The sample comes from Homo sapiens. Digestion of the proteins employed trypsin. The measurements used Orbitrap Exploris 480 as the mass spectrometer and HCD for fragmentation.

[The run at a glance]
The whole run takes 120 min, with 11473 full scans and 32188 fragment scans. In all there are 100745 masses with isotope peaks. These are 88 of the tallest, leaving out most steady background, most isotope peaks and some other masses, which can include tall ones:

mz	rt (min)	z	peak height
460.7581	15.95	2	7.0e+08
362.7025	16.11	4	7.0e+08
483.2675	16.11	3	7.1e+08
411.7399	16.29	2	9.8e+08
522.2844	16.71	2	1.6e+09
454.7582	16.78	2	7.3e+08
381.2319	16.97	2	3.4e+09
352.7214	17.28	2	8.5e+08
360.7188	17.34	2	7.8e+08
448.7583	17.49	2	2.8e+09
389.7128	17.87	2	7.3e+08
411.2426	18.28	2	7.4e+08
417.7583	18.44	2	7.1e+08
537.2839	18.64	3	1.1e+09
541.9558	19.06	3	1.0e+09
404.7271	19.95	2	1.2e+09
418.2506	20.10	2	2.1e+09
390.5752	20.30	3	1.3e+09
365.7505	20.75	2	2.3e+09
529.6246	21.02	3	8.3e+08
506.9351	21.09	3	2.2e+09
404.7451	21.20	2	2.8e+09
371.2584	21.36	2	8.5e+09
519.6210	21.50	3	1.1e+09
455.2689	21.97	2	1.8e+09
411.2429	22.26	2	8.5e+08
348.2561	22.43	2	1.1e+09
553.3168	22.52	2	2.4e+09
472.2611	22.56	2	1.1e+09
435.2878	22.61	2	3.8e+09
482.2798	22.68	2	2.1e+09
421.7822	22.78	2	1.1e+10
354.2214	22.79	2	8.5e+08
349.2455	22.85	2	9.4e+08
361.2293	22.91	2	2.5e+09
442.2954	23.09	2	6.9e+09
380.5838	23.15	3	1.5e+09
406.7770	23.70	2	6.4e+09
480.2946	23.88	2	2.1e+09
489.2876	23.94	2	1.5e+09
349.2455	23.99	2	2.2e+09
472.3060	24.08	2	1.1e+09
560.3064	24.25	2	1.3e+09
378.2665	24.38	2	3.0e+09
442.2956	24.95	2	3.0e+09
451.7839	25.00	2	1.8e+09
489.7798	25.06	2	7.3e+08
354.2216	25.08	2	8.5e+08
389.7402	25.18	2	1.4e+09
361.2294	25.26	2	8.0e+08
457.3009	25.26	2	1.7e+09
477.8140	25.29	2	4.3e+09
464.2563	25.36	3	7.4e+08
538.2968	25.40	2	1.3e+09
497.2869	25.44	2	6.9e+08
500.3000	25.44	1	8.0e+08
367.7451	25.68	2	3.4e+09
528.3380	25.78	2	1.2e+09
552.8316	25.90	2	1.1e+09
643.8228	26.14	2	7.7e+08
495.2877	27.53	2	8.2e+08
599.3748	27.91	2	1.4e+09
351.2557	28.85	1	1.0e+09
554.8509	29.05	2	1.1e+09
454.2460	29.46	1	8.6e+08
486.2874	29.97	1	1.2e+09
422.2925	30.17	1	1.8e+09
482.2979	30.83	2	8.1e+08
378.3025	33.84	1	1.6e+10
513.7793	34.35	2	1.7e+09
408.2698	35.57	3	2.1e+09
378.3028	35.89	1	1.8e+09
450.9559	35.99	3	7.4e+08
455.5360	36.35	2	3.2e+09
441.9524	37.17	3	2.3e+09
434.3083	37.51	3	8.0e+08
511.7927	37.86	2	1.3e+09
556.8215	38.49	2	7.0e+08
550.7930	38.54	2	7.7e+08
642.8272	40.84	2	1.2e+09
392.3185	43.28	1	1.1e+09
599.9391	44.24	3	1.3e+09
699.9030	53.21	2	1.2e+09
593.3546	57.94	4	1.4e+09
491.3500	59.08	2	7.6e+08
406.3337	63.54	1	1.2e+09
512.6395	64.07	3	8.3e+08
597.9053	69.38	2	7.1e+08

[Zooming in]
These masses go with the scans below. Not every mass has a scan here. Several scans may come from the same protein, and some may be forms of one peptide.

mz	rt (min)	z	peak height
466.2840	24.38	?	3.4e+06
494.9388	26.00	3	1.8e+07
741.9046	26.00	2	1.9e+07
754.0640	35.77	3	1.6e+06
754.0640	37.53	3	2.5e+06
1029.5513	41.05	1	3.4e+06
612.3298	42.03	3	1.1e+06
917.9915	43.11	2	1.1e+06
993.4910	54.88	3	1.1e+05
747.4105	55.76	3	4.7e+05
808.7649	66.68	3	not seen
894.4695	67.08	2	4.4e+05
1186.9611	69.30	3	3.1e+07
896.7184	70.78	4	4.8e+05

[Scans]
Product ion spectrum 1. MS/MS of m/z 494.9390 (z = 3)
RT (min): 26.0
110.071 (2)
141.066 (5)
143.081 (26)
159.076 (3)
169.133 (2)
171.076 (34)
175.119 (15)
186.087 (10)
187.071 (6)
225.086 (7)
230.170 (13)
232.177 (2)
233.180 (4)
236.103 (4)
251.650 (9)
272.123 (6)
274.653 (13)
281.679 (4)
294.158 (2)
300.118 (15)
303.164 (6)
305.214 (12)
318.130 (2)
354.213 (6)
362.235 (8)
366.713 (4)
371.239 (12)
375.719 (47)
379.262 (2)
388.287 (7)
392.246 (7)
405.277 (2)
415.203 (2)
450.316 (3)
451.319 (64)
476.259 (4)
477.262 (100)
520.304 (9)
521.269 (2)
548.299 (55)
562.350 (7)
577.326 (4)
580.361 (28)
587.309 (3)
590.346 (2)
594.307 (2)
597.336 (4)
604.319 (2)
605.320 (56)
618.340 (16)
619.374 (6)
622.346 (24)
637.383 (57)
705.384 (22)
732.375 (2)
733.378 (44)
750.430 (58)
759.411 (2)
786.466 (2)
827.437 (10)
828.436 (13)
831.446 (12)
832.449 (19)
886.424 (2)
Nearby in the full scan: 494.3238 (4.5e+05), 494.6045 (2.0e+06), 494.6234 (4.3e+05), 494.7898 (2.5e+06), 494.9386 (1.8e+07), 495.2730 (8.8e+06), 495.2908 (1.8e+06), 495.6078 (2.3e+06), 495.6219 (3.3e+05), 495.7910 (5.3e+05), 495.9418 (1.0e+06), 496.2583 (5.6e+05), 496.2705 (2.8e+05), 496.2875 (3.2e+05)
Candidate: (+304.21)-GDAGQP(+15.99)GEK(+304.21)
ID confidence: probable, 90%
Source protein: Collagen alpha-1(III) chain (COL3A1, P02461)
Assigned peaks: 451.319 (y(1)), 580.361 (y(2)), 637.383 (y(3)), 750.430 (y(4)), 375.719 (y(4)++), 362.235 (b(1)), 477.262 (b(2)), 548.299 (b(3)), 605.320 (b(4)), 733.378 (b(5)), 562.350 (y(2)-H2O), 281.679 (y(2)-H2O++), 619.374 (y(3)-H2O), 366.713 (y(4)-H2O++), 587.309 (b(4)-H2O), 886.424 (b(7)-NH3), 520.304 (a(3)), 577.326 (a(4)), 705.384 (a(5)), 143.081 (internal P(+15.99)G-CO), 159.076 (internal DA-CO), 171.076 (internal P(+15.99)G), 186.087 (internal GQ), 187.071 (internal DA), 300.118 (internal P(+15.99)GE), 305.214 (tag ion)

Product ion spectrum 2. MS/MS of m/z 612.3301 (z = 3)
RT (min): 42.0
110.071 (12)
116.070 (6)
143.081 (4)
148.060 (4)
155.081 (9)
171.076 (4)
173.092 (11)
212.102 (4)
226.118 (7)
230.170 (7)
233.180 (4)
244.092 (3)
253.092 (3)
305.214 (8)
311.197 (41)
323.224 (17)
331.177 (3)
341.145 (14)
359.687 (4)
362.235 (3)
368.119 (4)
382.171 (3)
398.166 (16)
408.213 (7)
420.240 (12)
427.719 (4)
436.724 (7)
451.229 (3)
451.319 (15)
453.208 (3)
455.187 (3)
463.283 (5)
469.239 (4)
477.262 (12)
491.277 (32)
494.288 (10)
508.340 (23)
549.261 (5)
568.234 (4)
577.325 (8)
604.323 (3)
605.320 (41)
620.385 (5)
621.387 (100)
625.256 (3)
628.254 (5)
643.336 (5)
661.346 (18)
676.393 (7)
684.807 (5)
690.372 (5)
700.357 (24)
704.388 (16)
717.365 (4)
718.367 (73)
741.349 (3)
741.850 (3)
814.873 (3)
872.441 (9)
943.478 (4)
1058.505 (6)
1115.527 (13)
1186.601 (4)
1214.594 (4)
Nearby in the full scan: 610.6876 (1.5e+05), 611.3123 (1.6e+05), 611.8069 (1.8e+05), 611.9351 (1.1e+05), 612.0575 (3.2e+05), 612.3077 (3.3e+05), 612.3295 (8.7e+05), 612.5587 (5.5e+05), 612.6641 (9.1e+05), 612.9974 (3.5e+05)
Candidate: (+304.21)-GEP(+15.99)GGPGADGVP(+15.99)GK(+304.21)
ID confidence: probable, 90%
Source protein: Collagen alpha-1(III) chain (COL3A1, P02461)
Assigned peaks: 451.319 (y(1)), 508.340 (y(2)), 621.387 (y(3)), 311.197 (y(3)++), 362.235 (b(1)), 491.277 (b(2)), 604.323 (b(3)), 661.346 (b(4)), 718.367 (b(5)), 872.441 (b(7)), 943.478 (b(8)), 1058.505 (b(9)), 1115.527 (b(10)), 1214.594 (b(11)), 643.336 (b(4)-H2O), 700.357 (b(5)-H2O), 463.283 (a(2)), 690.372 (a(5)), 1186.601 (a(11)), 143.081 (internal P(+15.99)G-CO), 155.081 (internal GP), 171.076 (internal P(+15.99)G), 212.102 (internal GGP), 226.118 (internal PGA), 244.092 (internal GAD), 341.145 (internal PGAD), 382.171 (internal P(+15.99)GGPG), 398.166 (internal PGADG), 453.208 (internal P(+15.99)GGPGA), 305.214 (tag ion)

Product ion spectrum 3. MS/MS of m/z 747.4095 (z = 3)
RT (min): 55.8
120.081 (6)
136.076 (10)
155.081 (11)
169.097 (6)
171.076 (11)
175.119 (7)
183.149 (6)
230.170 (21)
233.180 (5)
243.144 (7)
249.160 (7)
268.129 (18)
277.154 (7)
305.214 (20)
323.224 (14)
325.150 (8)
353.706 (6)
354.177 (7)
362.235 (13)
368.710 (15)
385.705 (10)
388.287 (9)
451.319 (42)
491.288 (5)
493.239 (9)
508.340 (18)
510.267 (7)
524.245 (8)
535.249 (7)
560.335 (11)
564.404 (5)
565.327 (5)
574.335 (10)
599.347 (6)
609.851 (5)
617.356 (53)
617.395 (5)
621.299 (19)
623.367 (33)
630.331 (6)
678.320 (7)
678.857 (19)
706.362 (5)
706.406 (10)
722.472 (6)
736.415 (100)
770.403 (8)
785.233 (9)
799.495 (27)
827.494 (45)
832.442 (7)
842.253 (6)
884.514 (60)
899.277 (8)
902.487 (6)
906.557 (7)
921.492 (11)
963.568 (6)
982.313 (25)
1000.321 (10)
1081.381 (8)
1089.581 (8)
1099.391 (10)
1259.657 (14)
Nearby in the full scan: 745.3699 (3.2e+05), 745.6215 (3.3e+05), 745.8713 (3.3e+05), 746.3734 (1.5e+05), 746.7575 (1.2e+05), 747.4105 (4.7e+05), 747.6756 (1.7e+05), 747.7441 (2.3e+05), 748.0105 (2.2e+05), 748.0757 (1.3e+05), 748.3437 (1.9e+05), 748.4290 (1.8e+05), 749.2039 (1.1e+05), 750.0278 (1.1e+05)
Candidate: (+304.21)-GPTGPIGPP(+15.99)GPAGQP(+15.99)GDK(+304.21)
ID confidence: likely, 70%
Other possibilities: other - unlikely, 30%
Source protein: Collagen alpha-1(III) chain (COL3A1, P02461), if the peptide is right
Assigned peaks: 451.319 (y(1)), 623.367 (y(3)), 736.415 (y(4)), 368.710 (y(4)++), 921.492 (y(6)), 1089.581 (y(8)), 1259.657 (y(10)), 630.331 (y(10)++), 678.857 (y(11)++), 362.235 (b(1)), 560.335 (b(3)), 617.356 (b(4)), 827.494 (b(6)), 884.514 (b(7)), 599.347 (b(4)-H2O), 799.495 (a(6)), 155.081 (internal GP), 169.097 (internal PA), 171.076 (internal P(+15.99)G), 268.129 (internal GPP(+15.99)), 325.150 (internal GPP(+15.99)G), 354.177 (internal PAGQ), 493.239 (internal PP(+15.99)GPAG), 524.245 (internal P(+15.99)GPAGQ), 305.214 (tag ion)

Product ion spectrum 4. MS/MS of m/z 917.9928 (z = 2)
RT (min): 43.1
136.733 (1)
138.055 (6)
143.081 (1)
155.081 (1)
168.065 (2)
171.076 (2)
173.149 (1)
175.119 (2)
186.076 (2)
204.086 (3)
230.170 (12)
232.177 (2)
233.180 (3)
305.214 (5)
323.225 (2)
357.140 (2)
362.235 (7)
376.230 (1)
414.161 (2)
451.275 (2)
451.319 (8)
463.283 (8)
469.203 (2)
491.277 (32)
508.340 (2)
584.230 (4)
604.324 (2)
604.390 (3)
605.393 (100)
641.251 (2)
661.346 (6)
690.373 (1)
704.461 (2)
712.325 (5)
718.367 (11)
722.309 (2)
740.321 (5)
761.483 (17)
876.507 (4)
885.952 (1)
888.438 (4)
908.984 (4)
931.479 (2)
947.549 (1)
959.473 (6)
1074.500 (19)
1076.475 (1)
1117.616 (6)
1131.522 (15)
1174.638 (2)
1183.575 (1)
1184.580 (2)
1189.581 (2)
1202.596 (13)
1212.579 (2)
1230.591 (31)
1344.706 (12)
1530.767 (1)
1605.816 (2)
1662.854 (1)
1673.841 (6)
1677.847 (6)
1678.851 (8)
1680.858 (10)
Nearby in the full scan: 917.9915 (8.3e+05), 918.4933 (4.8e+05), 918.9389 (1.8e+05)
The same neutral mass as scan 2, in a different charge state. A modification may sit on another residue here, which would move the fragments between the two sites. Recurring here: scan 2's b(1), b(2), b(3), b(4), b(5), y(1) and y(2).
Candidate: (+304.21)-GEP(+15.99)GGP(+15.99)GADGVPGK(+304.21)
ID confidence: likely, 75%
Other possibilities: other - unlikely, 25%
Source protein: Collagen alpha-1(III) chain (COL3A1, P02461), if the peptide is right
Assigned peaks: 451.319 (y(1)), 508.340 (y(2)), 605.393 (y(3)), 704.461 (y(4)), 761.483 (y(5)), 876.507 (y(6)), 947.549 (y(7)), 1117.616 (y(9)), 1174.638 (y(10)), 1344.706 (y(12)), 362.235 (b(1)), 491.277 (b(2)), 604.324 (b(3)), 661.346 (b(4)), 718.367 (b(5)), 888.438 (b(7)), 959.473 (b(8)), 1074.500 (b(9)), 1131.522 (b(10)), 1230.591 (b(11)), 1212.579 (b(11)-H2O), 463.283 (a(2)), 690.373 (a(5)), 931.479 (a(8)), 1202.596 (a(11)), 908.984 (precursor-H2O++), 143.081 (internal P(+15.99)G-CO), 155.081 (internal PG), 171.076 (internal P(+15.99)G), 357.140 (internal EP(+15.99)GG), 414.161 (internal P(+15.99)GADG), 469.203 (internal P(+15.99)GGP(+15.99)GA), 305.214 (tag ion)

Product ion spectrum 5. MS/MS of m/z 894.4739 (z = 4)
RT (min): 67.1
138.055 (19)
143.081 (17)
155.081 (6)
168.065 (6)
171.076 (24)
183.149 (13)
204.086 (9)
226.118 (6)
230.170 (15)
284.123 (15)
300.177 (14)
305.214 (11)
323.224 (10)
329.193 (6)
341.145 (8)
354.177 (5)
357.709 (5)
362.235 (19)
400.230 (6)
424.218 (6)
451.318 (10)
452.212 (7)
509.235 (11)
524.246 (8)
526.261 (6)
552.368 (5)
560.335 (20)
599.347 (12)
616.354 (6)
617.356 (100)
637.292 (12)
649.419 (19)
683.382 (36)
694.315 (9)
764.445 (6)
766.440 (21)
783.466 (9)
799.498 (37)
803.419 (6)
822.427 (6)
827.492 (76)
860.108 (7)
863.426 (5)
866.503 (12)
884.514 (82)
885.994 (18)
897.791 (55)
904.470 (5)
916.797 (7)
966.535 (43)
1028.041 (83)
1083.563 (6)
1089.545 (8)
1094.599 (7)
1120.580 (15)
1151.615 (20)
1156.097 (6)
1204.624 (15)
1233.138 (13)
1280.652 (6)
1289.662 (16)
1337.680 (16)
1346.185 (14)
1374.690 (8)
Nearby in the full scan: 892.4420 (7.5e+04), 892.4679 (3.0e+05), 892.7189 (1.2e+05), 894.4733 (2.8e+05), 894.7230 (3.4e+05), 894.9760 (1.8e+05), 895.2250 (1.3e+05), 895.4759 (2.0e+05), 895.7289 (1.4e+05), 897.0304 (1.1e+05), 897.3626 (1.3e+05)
Candidate: (+304.21)-GPTGPIGP(+15.99)P(+15.99)GPAGQP(+15.99)GDK(+304.21)GEGGAP(+15.99)GLP(+15.99)GIAGPR
ID confidence: likely, 70%
Other possibilities: other - unlikely, 30%
Source protein: Collagen alpha-1(III) chain (COL3A1, P02461), if the peptide is right
Assigned peaks: 329.193 (y(3)), 400.230 (y(4)), 683.382 (y(7)), 966.535 (y(10)), 1094.599 (y(12)), 1151.615 (y(13)), 1280.652 (y(14)), 1337.680 (y(15)), 1028.041 (y(19)++), 1120.580 (y(21)++), 1156.097 (y(22)++), 1204.624 (y(23)++), 803.419 (y(23)+++), 1233.138 (y(24)++), 822.427 (y(24)+++), 1289.662 (y(25)++), 860.108 (y(25)+++), 1346.185 (y(26)++), 897.791 (y(26)+++), 1374.690 (y(27)++), 916.797 (y(27)+++), 362.235 (b(1)), 560.335 (b(3)), 617.356 (b(4)), 827.492 (b(6)), 884.514 (b(7)), 1083.563 (y(20)-NH3++), 599.347 (b(4)-H2O), 866.503 (b(7)-H2O), 799.498 (a(6)), 143.081 (internal GP(+15.99)-CO), 155.081 (internal GP), 171.076 (internal GP(+15.99)), 226.118 (internal GPA), 284.123 (internal GP(+15.99)P(+15.99)), 341.145 (internal GP(+15.99)P(+15.99)G), 354.177 (internal PAGQ), 452.212 (internal P(+15.99)P(+15.99)GPA), 509.235 (internal P(+15.99)P(+15.99)GPAG), 524.246 (internal P(+15.99)GPAGQ), 904.470 (internal P(+15.99)GDK(+304.21)GE), 305.214 (tag ion)

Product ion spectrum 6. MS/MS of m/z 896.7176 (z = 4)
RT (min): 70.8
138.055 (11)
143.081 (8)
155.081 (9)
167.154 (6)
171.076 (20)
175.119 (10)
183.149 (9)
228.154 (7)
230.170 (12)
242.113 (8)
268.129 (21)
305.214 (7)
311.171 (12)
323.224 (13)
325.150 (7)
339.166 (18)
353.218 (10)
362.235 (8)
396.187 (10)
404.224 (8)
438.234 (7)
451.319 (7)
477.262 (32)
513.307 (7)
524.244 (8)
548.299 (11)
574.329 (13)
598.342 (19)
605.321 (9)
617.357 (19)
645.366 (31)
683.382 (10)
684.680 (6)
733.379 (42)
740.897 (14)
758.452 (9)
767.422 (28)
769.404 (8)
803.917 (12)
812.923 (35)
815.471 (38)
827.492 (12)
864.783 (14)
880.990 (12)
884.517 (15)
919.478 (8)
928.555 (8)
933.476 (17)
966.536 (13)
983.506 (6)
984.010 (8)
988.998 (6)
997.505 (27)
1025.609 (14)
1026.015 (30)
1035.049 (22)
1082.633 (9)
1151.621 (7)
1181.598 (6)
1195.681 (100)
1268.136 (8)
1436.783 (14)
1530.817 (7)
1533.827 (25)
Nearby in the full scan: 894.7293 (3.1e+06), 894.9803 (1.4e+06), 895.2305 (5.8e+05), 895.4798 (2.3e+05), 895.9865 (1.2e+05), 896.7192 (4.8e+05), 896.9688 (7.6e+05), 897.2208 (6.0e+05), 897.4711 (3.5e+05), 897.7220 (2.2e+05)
Candidate: no reliable match

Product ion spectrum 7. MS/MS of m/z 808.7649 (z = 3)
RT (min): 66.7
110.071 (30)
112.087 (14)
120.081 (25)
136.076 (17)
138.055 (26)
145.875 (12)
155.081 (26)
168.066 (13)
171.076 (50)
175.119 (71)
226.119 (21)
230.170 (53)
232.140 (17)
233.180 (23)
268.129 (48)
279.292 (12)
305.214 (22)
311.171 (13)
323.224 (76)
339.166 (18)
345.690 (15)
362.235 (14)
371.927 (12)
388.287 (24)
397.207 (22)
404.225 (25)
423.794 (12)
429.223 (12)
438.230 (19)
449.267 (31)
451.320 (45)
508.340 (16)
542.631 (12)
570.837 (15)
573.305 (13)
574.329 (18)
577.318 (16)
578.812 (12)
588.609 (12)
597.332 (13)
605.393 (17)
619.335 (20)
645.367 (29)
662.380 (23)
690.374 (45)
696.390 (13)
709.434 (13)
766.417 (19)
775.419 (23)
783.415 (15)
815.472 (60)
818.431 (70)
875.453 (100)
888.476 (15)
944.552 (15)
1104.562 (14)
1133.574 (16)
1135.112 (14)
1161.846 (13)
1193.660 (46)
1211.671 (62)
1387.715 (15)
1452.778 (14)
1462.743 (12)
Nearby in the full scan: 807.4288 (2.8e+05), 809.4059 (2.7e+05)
Candidate: (+304.21)-GSP(+15.99)GAQGPP(+15.99)GAP(+15.99)GP(+15.99)LGIAGITGAR
ID confidence: likely, 70%
Other possibilities: other - unlikely, 30%
Source protein: Collagen alpha-1(III) chain (COL3A1, P02461), if the peptide is right
Assigned peaks: 175.119 (y(1)), 404.225 (y(4)), 574.329 (y(6)), 645.367 (y(7)), 815.472 (y(9)), 1211.671 (y(13)), 1452.778 (y(16)), 775.419 (y(17)++), 362.235 (b(1)), 449.267 (b(2)), 619.335 (b(4)), 690.374 (b(5)), 818.431 (b(6)), 875.453 (b(7)), 1193.660 (y(13)-H2O), 597.332 (y(13)-H2O++), 766.417 (y(17)-H2O++), 662.380 (a(5)), 155.081 (internal GP), 171.076 (internal P(+15.99)G), 268.129 (internal GPP(+15.99)), 339.166 (internal PP(+15.99)GA), 397.207 (internal P(+15.99)GP(+15.99)L), 112.087 (immonium R-NH3), 305.214 (tag ion)

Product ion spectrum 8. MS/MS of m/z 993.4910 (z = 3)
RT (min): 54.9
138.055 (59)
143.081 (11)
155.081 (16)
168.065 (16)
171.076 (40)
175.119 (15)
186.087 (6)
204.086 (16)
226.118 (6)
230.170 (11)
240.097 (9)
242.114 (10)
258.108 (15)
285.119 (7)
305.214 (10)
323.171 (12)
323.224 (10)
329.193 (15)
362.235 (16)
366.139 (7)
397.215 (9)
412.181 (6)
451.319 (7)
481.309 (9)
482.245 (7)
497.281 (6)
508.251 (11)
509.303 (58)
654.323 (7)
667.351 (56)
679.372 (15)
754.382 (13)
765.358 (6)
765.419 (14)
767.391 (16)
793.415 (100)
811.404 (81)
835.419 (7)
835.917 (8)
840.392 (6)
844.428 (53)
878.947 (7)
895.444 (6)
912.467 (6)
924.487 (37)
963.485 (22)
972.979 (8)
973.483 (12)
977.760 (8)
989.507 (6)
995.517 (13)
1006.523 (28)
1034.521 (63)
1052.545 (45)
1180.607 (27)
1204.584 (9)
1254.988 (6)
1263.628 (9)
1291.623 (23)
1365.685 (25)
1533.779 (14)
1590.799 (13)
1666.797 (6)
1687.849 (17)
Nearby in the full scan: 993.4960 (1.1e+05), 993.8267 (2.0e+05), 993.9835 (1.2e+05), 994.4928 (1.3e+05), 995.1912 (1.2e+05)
Candidate: (+304.21)-GFP(+15.99)GNP(+15.99)GAP(+15.99)GSPGPAGQQGAIGSP(+15.99)GPAGPR
ID confidence: likely, 75%
Other possibilities: other - unlikely, 25%
Source protein: Collagen alpha-1(III) chain (COL3A1, P02461), if the peptide is right
Assigned peaks: 175.119 (y(1)), 329.193 (y(3)), 497.281 (y(5)), 667.351 (y(7)), 754.382 (y(8)), 811.404 (y(9)), 924.487 (y(10)), 995.517 (y(11)), 1052.545 (y(12)), 1180.607 (y(13)), 1365.685 (y(15)), 1533.779 (y(17)), 767.391 (y(17)++), 1590.799 (y(18)), 1687.849 (y(19)), 844.428 (y(19)++), 972.979 (y(22)++), 362.235 (b(1)), 509.303 (b(2)), 679.372 (b(4)), 793.415 (b(5)), 963.485 (b(7)), 1034.521 (b(8)), 1204.584 (b(10)), 1291.623 (b(11)), 835.419 (y(19)-H2O++), 835.917 (y(19)-NH3++), 481.309 (a(2)), 765.419 (a(5)), 1006.523 (a(8)), 1263.628 (a(11)), 143.081 (internal P(+15.99)G-CO), 155.081 (internal PG), 171.076 (internal P(+15.99)G), 186.087 (internal GQ), 226.118 (internal GPA), 240.097 (internal P(+15.99)GS-H2O), 242.114 (internal P(+15.99)GA), 258.108 (internal P(+15.99)GS), 285.119 (internal P(+15.99)GN), 323.171 (internal PGPA), 412.181 (internal P(+15.99)GAP(+15.99)G), 508.251 (internal PGPAGQ), 305.214 (tag ion), 973.483 (y(22)++ 13C)

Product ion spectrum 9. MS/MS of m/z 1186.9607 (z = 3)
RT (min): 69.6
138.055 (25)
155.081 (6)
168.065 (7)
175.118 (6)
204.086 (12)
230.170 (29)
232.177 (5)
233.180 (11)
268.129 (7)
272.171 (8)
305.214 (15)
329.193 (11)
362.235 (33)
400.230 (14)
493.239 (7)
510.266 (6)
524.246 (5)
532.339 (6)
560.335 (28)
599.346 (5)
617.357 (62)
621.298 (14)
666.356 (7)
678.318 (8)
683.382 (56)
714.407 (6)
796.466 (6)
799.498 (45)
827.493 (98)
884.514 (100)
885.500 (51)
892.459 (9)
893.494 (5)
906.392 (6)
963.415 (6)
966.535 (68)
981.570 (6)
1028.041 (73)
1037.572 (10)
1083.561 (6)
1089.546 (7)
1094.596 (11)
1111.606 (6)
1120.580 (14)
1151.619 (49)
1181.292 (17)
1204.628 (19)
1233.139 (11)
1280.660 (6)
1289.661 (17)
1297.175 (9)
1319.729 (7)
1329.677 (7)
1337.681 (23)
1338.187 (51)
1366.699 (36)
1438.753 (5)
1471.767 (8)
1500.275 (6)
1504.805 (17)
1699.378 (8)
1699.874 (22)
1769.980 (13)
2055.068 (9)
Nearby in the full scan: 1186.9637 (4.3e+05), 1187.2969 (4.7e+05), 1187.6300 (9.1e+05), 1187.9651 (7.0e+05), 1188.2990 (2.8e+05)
Candidate: (+304.21)-GPTGPIGPP(+15.99)GPAGQP(+15.99)GDK(+304.21)GEGGAP(+15.99)GLP(+15.99)GIAGPR
ID confidence: likely, 70%
Other possibilities: other - unlikely, 30%
Source protein: Collagen alpha-1(III) chain (COL3A1, P02461), if the peptide is right
Assigned peaks: 175.118 (y(1)), 272.171 (y(2)), 329.193 (y(3)), 400.230 (y(4)), 683.382 (y(7)), 796.466 (y(8)), 966.535 (y(10)), 1037.572 (y(11)), 1280.660 (y(14)), 1337.681 (y(15)), 1769.980 (y(16)), 885.500 (y(16)++), 2055.068 (y(19)), 1028.041 (y(19)++), 1120.580 (y(21)++), 1289.661 (y(25)++), 1338.187 (y(26)++), 1366.699 (y(27)++), 1471.767 (y(29)++), 1500.275 (y(30)++), 362.235 (b(1)), 560.335 (b(3)), 617.357 (b(4)), 714.407 (b(5)), 827.493 (b(6)), 884.514 (b(7)), 981.570 (b(8)), 1319.729 (b(12)), 1504.805 (b(14)), 1111.606 (b(18)++), 1204.628 (b(20)++), 1233.139 (b(21)++), 1297.175 (b(23)++), 1438.753 (b(26)++), 666.356 (y(7)-NH3), 1083.561 (y(20)-NH3++), 1329.677 (y(26)-NH3++), 599.346 (b(4)-H2O), 532.339 (a(3)), 799.498 (a(6)), 1181.292 (precursor-NH3+++), 155.081 (internal GP), 268.129 (internal GPP(+15.99)), 493.239 (internal PP(+15.99)GPAG), 524.246 (internal P(+15.99)GPAGQ), 305.214 (tag ion)

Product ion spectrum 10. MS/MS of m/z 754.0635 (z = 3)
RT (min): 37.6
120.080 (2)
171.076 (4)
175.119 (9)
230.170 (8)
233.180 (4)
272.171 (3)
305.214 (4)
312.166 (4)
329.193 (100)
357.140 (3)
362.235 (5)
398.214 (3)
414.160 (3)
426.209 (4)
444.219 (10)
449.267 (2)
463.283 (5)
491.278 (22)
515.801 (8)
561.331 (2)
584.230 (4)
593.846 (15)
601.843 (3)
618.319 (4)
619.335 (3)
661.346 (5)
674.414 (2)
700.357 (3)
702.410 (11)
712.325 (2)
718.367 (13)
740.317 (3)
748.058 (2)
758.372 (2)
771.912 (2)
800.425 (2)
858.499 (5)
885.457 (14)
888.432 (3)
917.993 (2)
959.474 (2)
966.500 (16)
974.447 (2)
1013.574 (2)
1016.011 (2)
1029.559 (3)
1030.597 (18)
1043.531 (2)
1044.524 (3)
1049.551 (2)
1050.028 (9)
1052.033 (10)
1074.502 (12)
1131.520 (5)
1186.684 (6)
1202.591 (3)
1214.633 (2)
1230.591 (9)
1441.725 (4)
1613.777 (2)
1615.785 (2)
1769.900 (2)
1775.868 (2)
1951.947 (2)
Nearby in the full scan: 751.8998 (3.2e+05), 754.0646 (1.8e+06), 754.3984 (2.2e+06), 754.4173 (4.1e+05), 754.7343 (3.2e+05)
Compared with scan 2, this peptide measures about 425.20 Da heavier. Recurring here: scan 2's b(1), b(2), b(4) and b(5).
Candidate: (+304.21)-GEP(+15.99)GGP(+15.99)GADGVPGK(+304.21)DGPR
ID confidence: likely, 75%
Other possibilities: other - unlikely, 25%
Source protein: Collagen alpha-1(III) chain (COL3A1, P02461), if the peptide is right
Assigned peaks: 175.119 (y(1)), 272.171 (y(2)), 329.193 (y(3)), 444.219 (y(4)), 1030.597 (y(7)), 515.801 (y(7)++), 1186.684 (y(9)), 593.846 (y(9)++), 771.912 (y(13)++), 800.425 (y(14)++), 1769.900 (y(16)), 885.457 (y(16)++), 362.235 (b(1)), 491.278 (b(2)), 661.346 (b(4)), 718.367 (b(5)), 888.432 (b(7)), 959.474 (b(8)), 1074.502 (b(9)), 1131.520 (b(10)), 1230.591 (b(11)), 966.500 (b(15)++), 1043.531 (b(17)++), 312.166 (y(3)-NH3), 426.209 (y(4)-H2O), 1013.574 (y(7)-NH3), 700.357 (b(5)-H2O), 463.283 (a(2)), 1202.591 (a(11)), 748.058 (precursor-H2O+++), 171.076 (internal P(+15.99)G), 357.140 (internal EP(+15.99)GG), 414.160 (internal P(+15.99)GADG), 702.410 (internal PGK(+304.21)D), 305.214 (tag ion)

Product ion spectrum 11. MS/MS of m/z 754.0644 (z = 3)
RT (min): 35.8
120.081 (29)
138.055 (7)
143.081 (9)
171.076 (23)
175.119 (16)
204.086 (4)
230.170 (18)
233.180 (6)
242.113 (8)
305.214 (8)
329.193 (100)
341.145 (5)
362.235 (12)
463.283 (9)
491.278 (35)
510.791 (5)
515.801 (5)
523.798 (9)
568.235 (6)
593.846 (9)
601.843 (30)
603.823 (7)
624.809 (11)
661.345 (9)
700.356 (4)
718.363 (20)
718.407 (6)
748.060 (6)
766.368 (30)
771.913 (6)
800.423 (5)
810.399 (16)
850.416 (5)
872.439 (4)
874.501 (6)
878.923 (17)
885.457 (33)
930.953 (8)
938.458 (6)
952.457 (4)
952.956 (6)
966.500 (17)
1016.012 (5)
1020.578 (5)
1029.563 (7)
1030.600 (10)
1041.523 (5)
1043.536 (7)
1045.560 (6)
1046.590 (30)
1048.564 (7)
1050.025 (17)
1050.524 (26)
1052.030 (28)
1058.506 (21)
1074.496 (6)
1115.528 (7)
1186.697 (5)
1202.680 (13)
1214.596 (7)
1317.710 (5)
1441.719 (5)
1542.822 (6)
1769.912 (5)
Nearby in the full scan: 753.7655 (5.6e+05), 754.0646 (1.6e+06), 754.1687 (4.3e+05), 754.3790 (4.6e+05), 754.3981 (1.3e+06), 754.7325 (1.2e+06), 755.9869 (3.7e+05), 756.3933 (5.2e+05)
Against scan 2, the neutral mass is about 425.20 Da heavier. Shared peaks include scan 2's b(1), b(2), b(4), b(5), b(7), b(9), b(10) and b(11). Moved by the same mass, divided by the ion's charge: that scan's y(3) to 1046.590 (y(7) here), y(3)++ to 523.798 (y(7)++ here).
Candidate: (+304.21)-GEP(+15.99)GGPGADGVP(+15.99)GK(+304.21)DGPR
ID confidence: likely, 75%
Other possibilities: other - unlikely, 25%
Source protein: Collagen alpha-1(III) chain (COL3A1, P02461), if the peptide is right
Assigned peaks: 175.119 (y(1)), 329.193 (y(3)), 1046.590 (y(7)), 523.798 (y(7)++), 1202.680 (y(9)), 601.843 (y(9)++), 1317.710 (y(10)), 1542.822 (y(13)), 771.913 (y(13)++), 800.423 (y(14)++), 1769.912 (y(16)), 885.457 (y(16)++), 362.235 (b(1)), 491.278 (b(2)), 661.345 (b(4)), 718.363 (b(5)), 872.439 (b(7)), 1058.506 (b(9)), 1115.528 (b(10)), 1214.596 (b(11)), 966.500 (b(15)++), 1043.536 (b(17)++), 1029.563 (y(7)-NH3), 700.356 (b(5)-H2O), 463.283 (a(2)), 748.060 (precursor-H2O+++), 143.081 (internal P(+15.99)G-CO), 171.076 (internal P(+15.99)G), 341.145 (internal PGAD), 718.407 (internal P(+15.99)GK(+304.21)D), 305.214 (tag ion)

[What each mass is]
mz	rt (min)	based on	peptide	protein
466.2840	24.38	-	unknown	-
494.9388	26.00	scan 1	(+304.21)-GDAGQP(+15.99)GEK(+304.21)	COL3A1
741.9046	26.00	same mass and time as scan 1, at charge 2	(+304.21)-GDAGQP(+15.99)GEK(+304.21)	COL3A1
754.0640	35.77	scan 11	(+304.21)-GEP(+15.99)GGPGADGVP(+15.99)GK(+304.21)DGPR (uncertain)	COL3A1, if the peptide is right
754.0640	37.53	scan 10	(+304.21)-GEP(+15.99)GGP(+15.99)GADGVPGK(+304.21)DGPR (uncertain)	COL3A1, if the peptide is right
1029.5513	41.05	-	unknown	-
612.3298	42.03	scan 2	(+304.21)-GEP(+15.99)GGPGADGVP(+15.99)GK(+304.21)	COL3A1
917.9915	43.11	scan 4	(+304.21)-GEP(+15.99)GGP(+15.99)GADGVPGK(+304.21) (uncertain)	COL3A1, if the peptide is right
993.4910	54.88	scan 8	(+304.21)-GFP(+15.99)GNP(+15.99)GAP(+15.99)GSPGPAGQQGAIGSP(+15.99)GPAGPR (uncertain)	COL3A1, if the peptide is right
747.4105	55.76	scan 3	(+304.21)-GPTGPIGPP(+15.99)GPAGQP(+15.99)GDK(+304.21) (uncertain)	COL3A1, if the peptide is right
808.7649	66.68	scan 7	(+304.21)-GSP(+15.99)GAQGPP(+15.99)GAP(+15.99)GP(+15.99)LGIAGITGAR (uncertain)	COL3A1, if the peptide is right
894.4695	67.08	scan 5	(+304.21)-GPTGPIGP(+15.99)P(+15.99)GPAGQP(+15.99)GDK(+304.21)GEGGAP(+15.99)GLP(+15.99)GIAGPR (uncertain)	COL3A1, if the peptide is right
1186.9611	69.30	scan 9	(+304.21)-GPTGPIGPP(+15.99)GPAGQP(+15.99)GDK(+304.21)GEGGAP(+15.99)GLP(+15.99)GIAGPR (uncertain)	COL3A1, if the peptide is right
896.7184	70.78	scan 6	unknown	-

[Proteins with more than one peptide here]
- Scans 1 and 2: 2 peptides of Collagen alpha-1(III) chain (COL3A1, P02461). These scans cover residues 744-757 and 924-932 of its 1466 residues. Scans 3, 4, 5, 7, 8, 9, 10 and 11 may belong here too.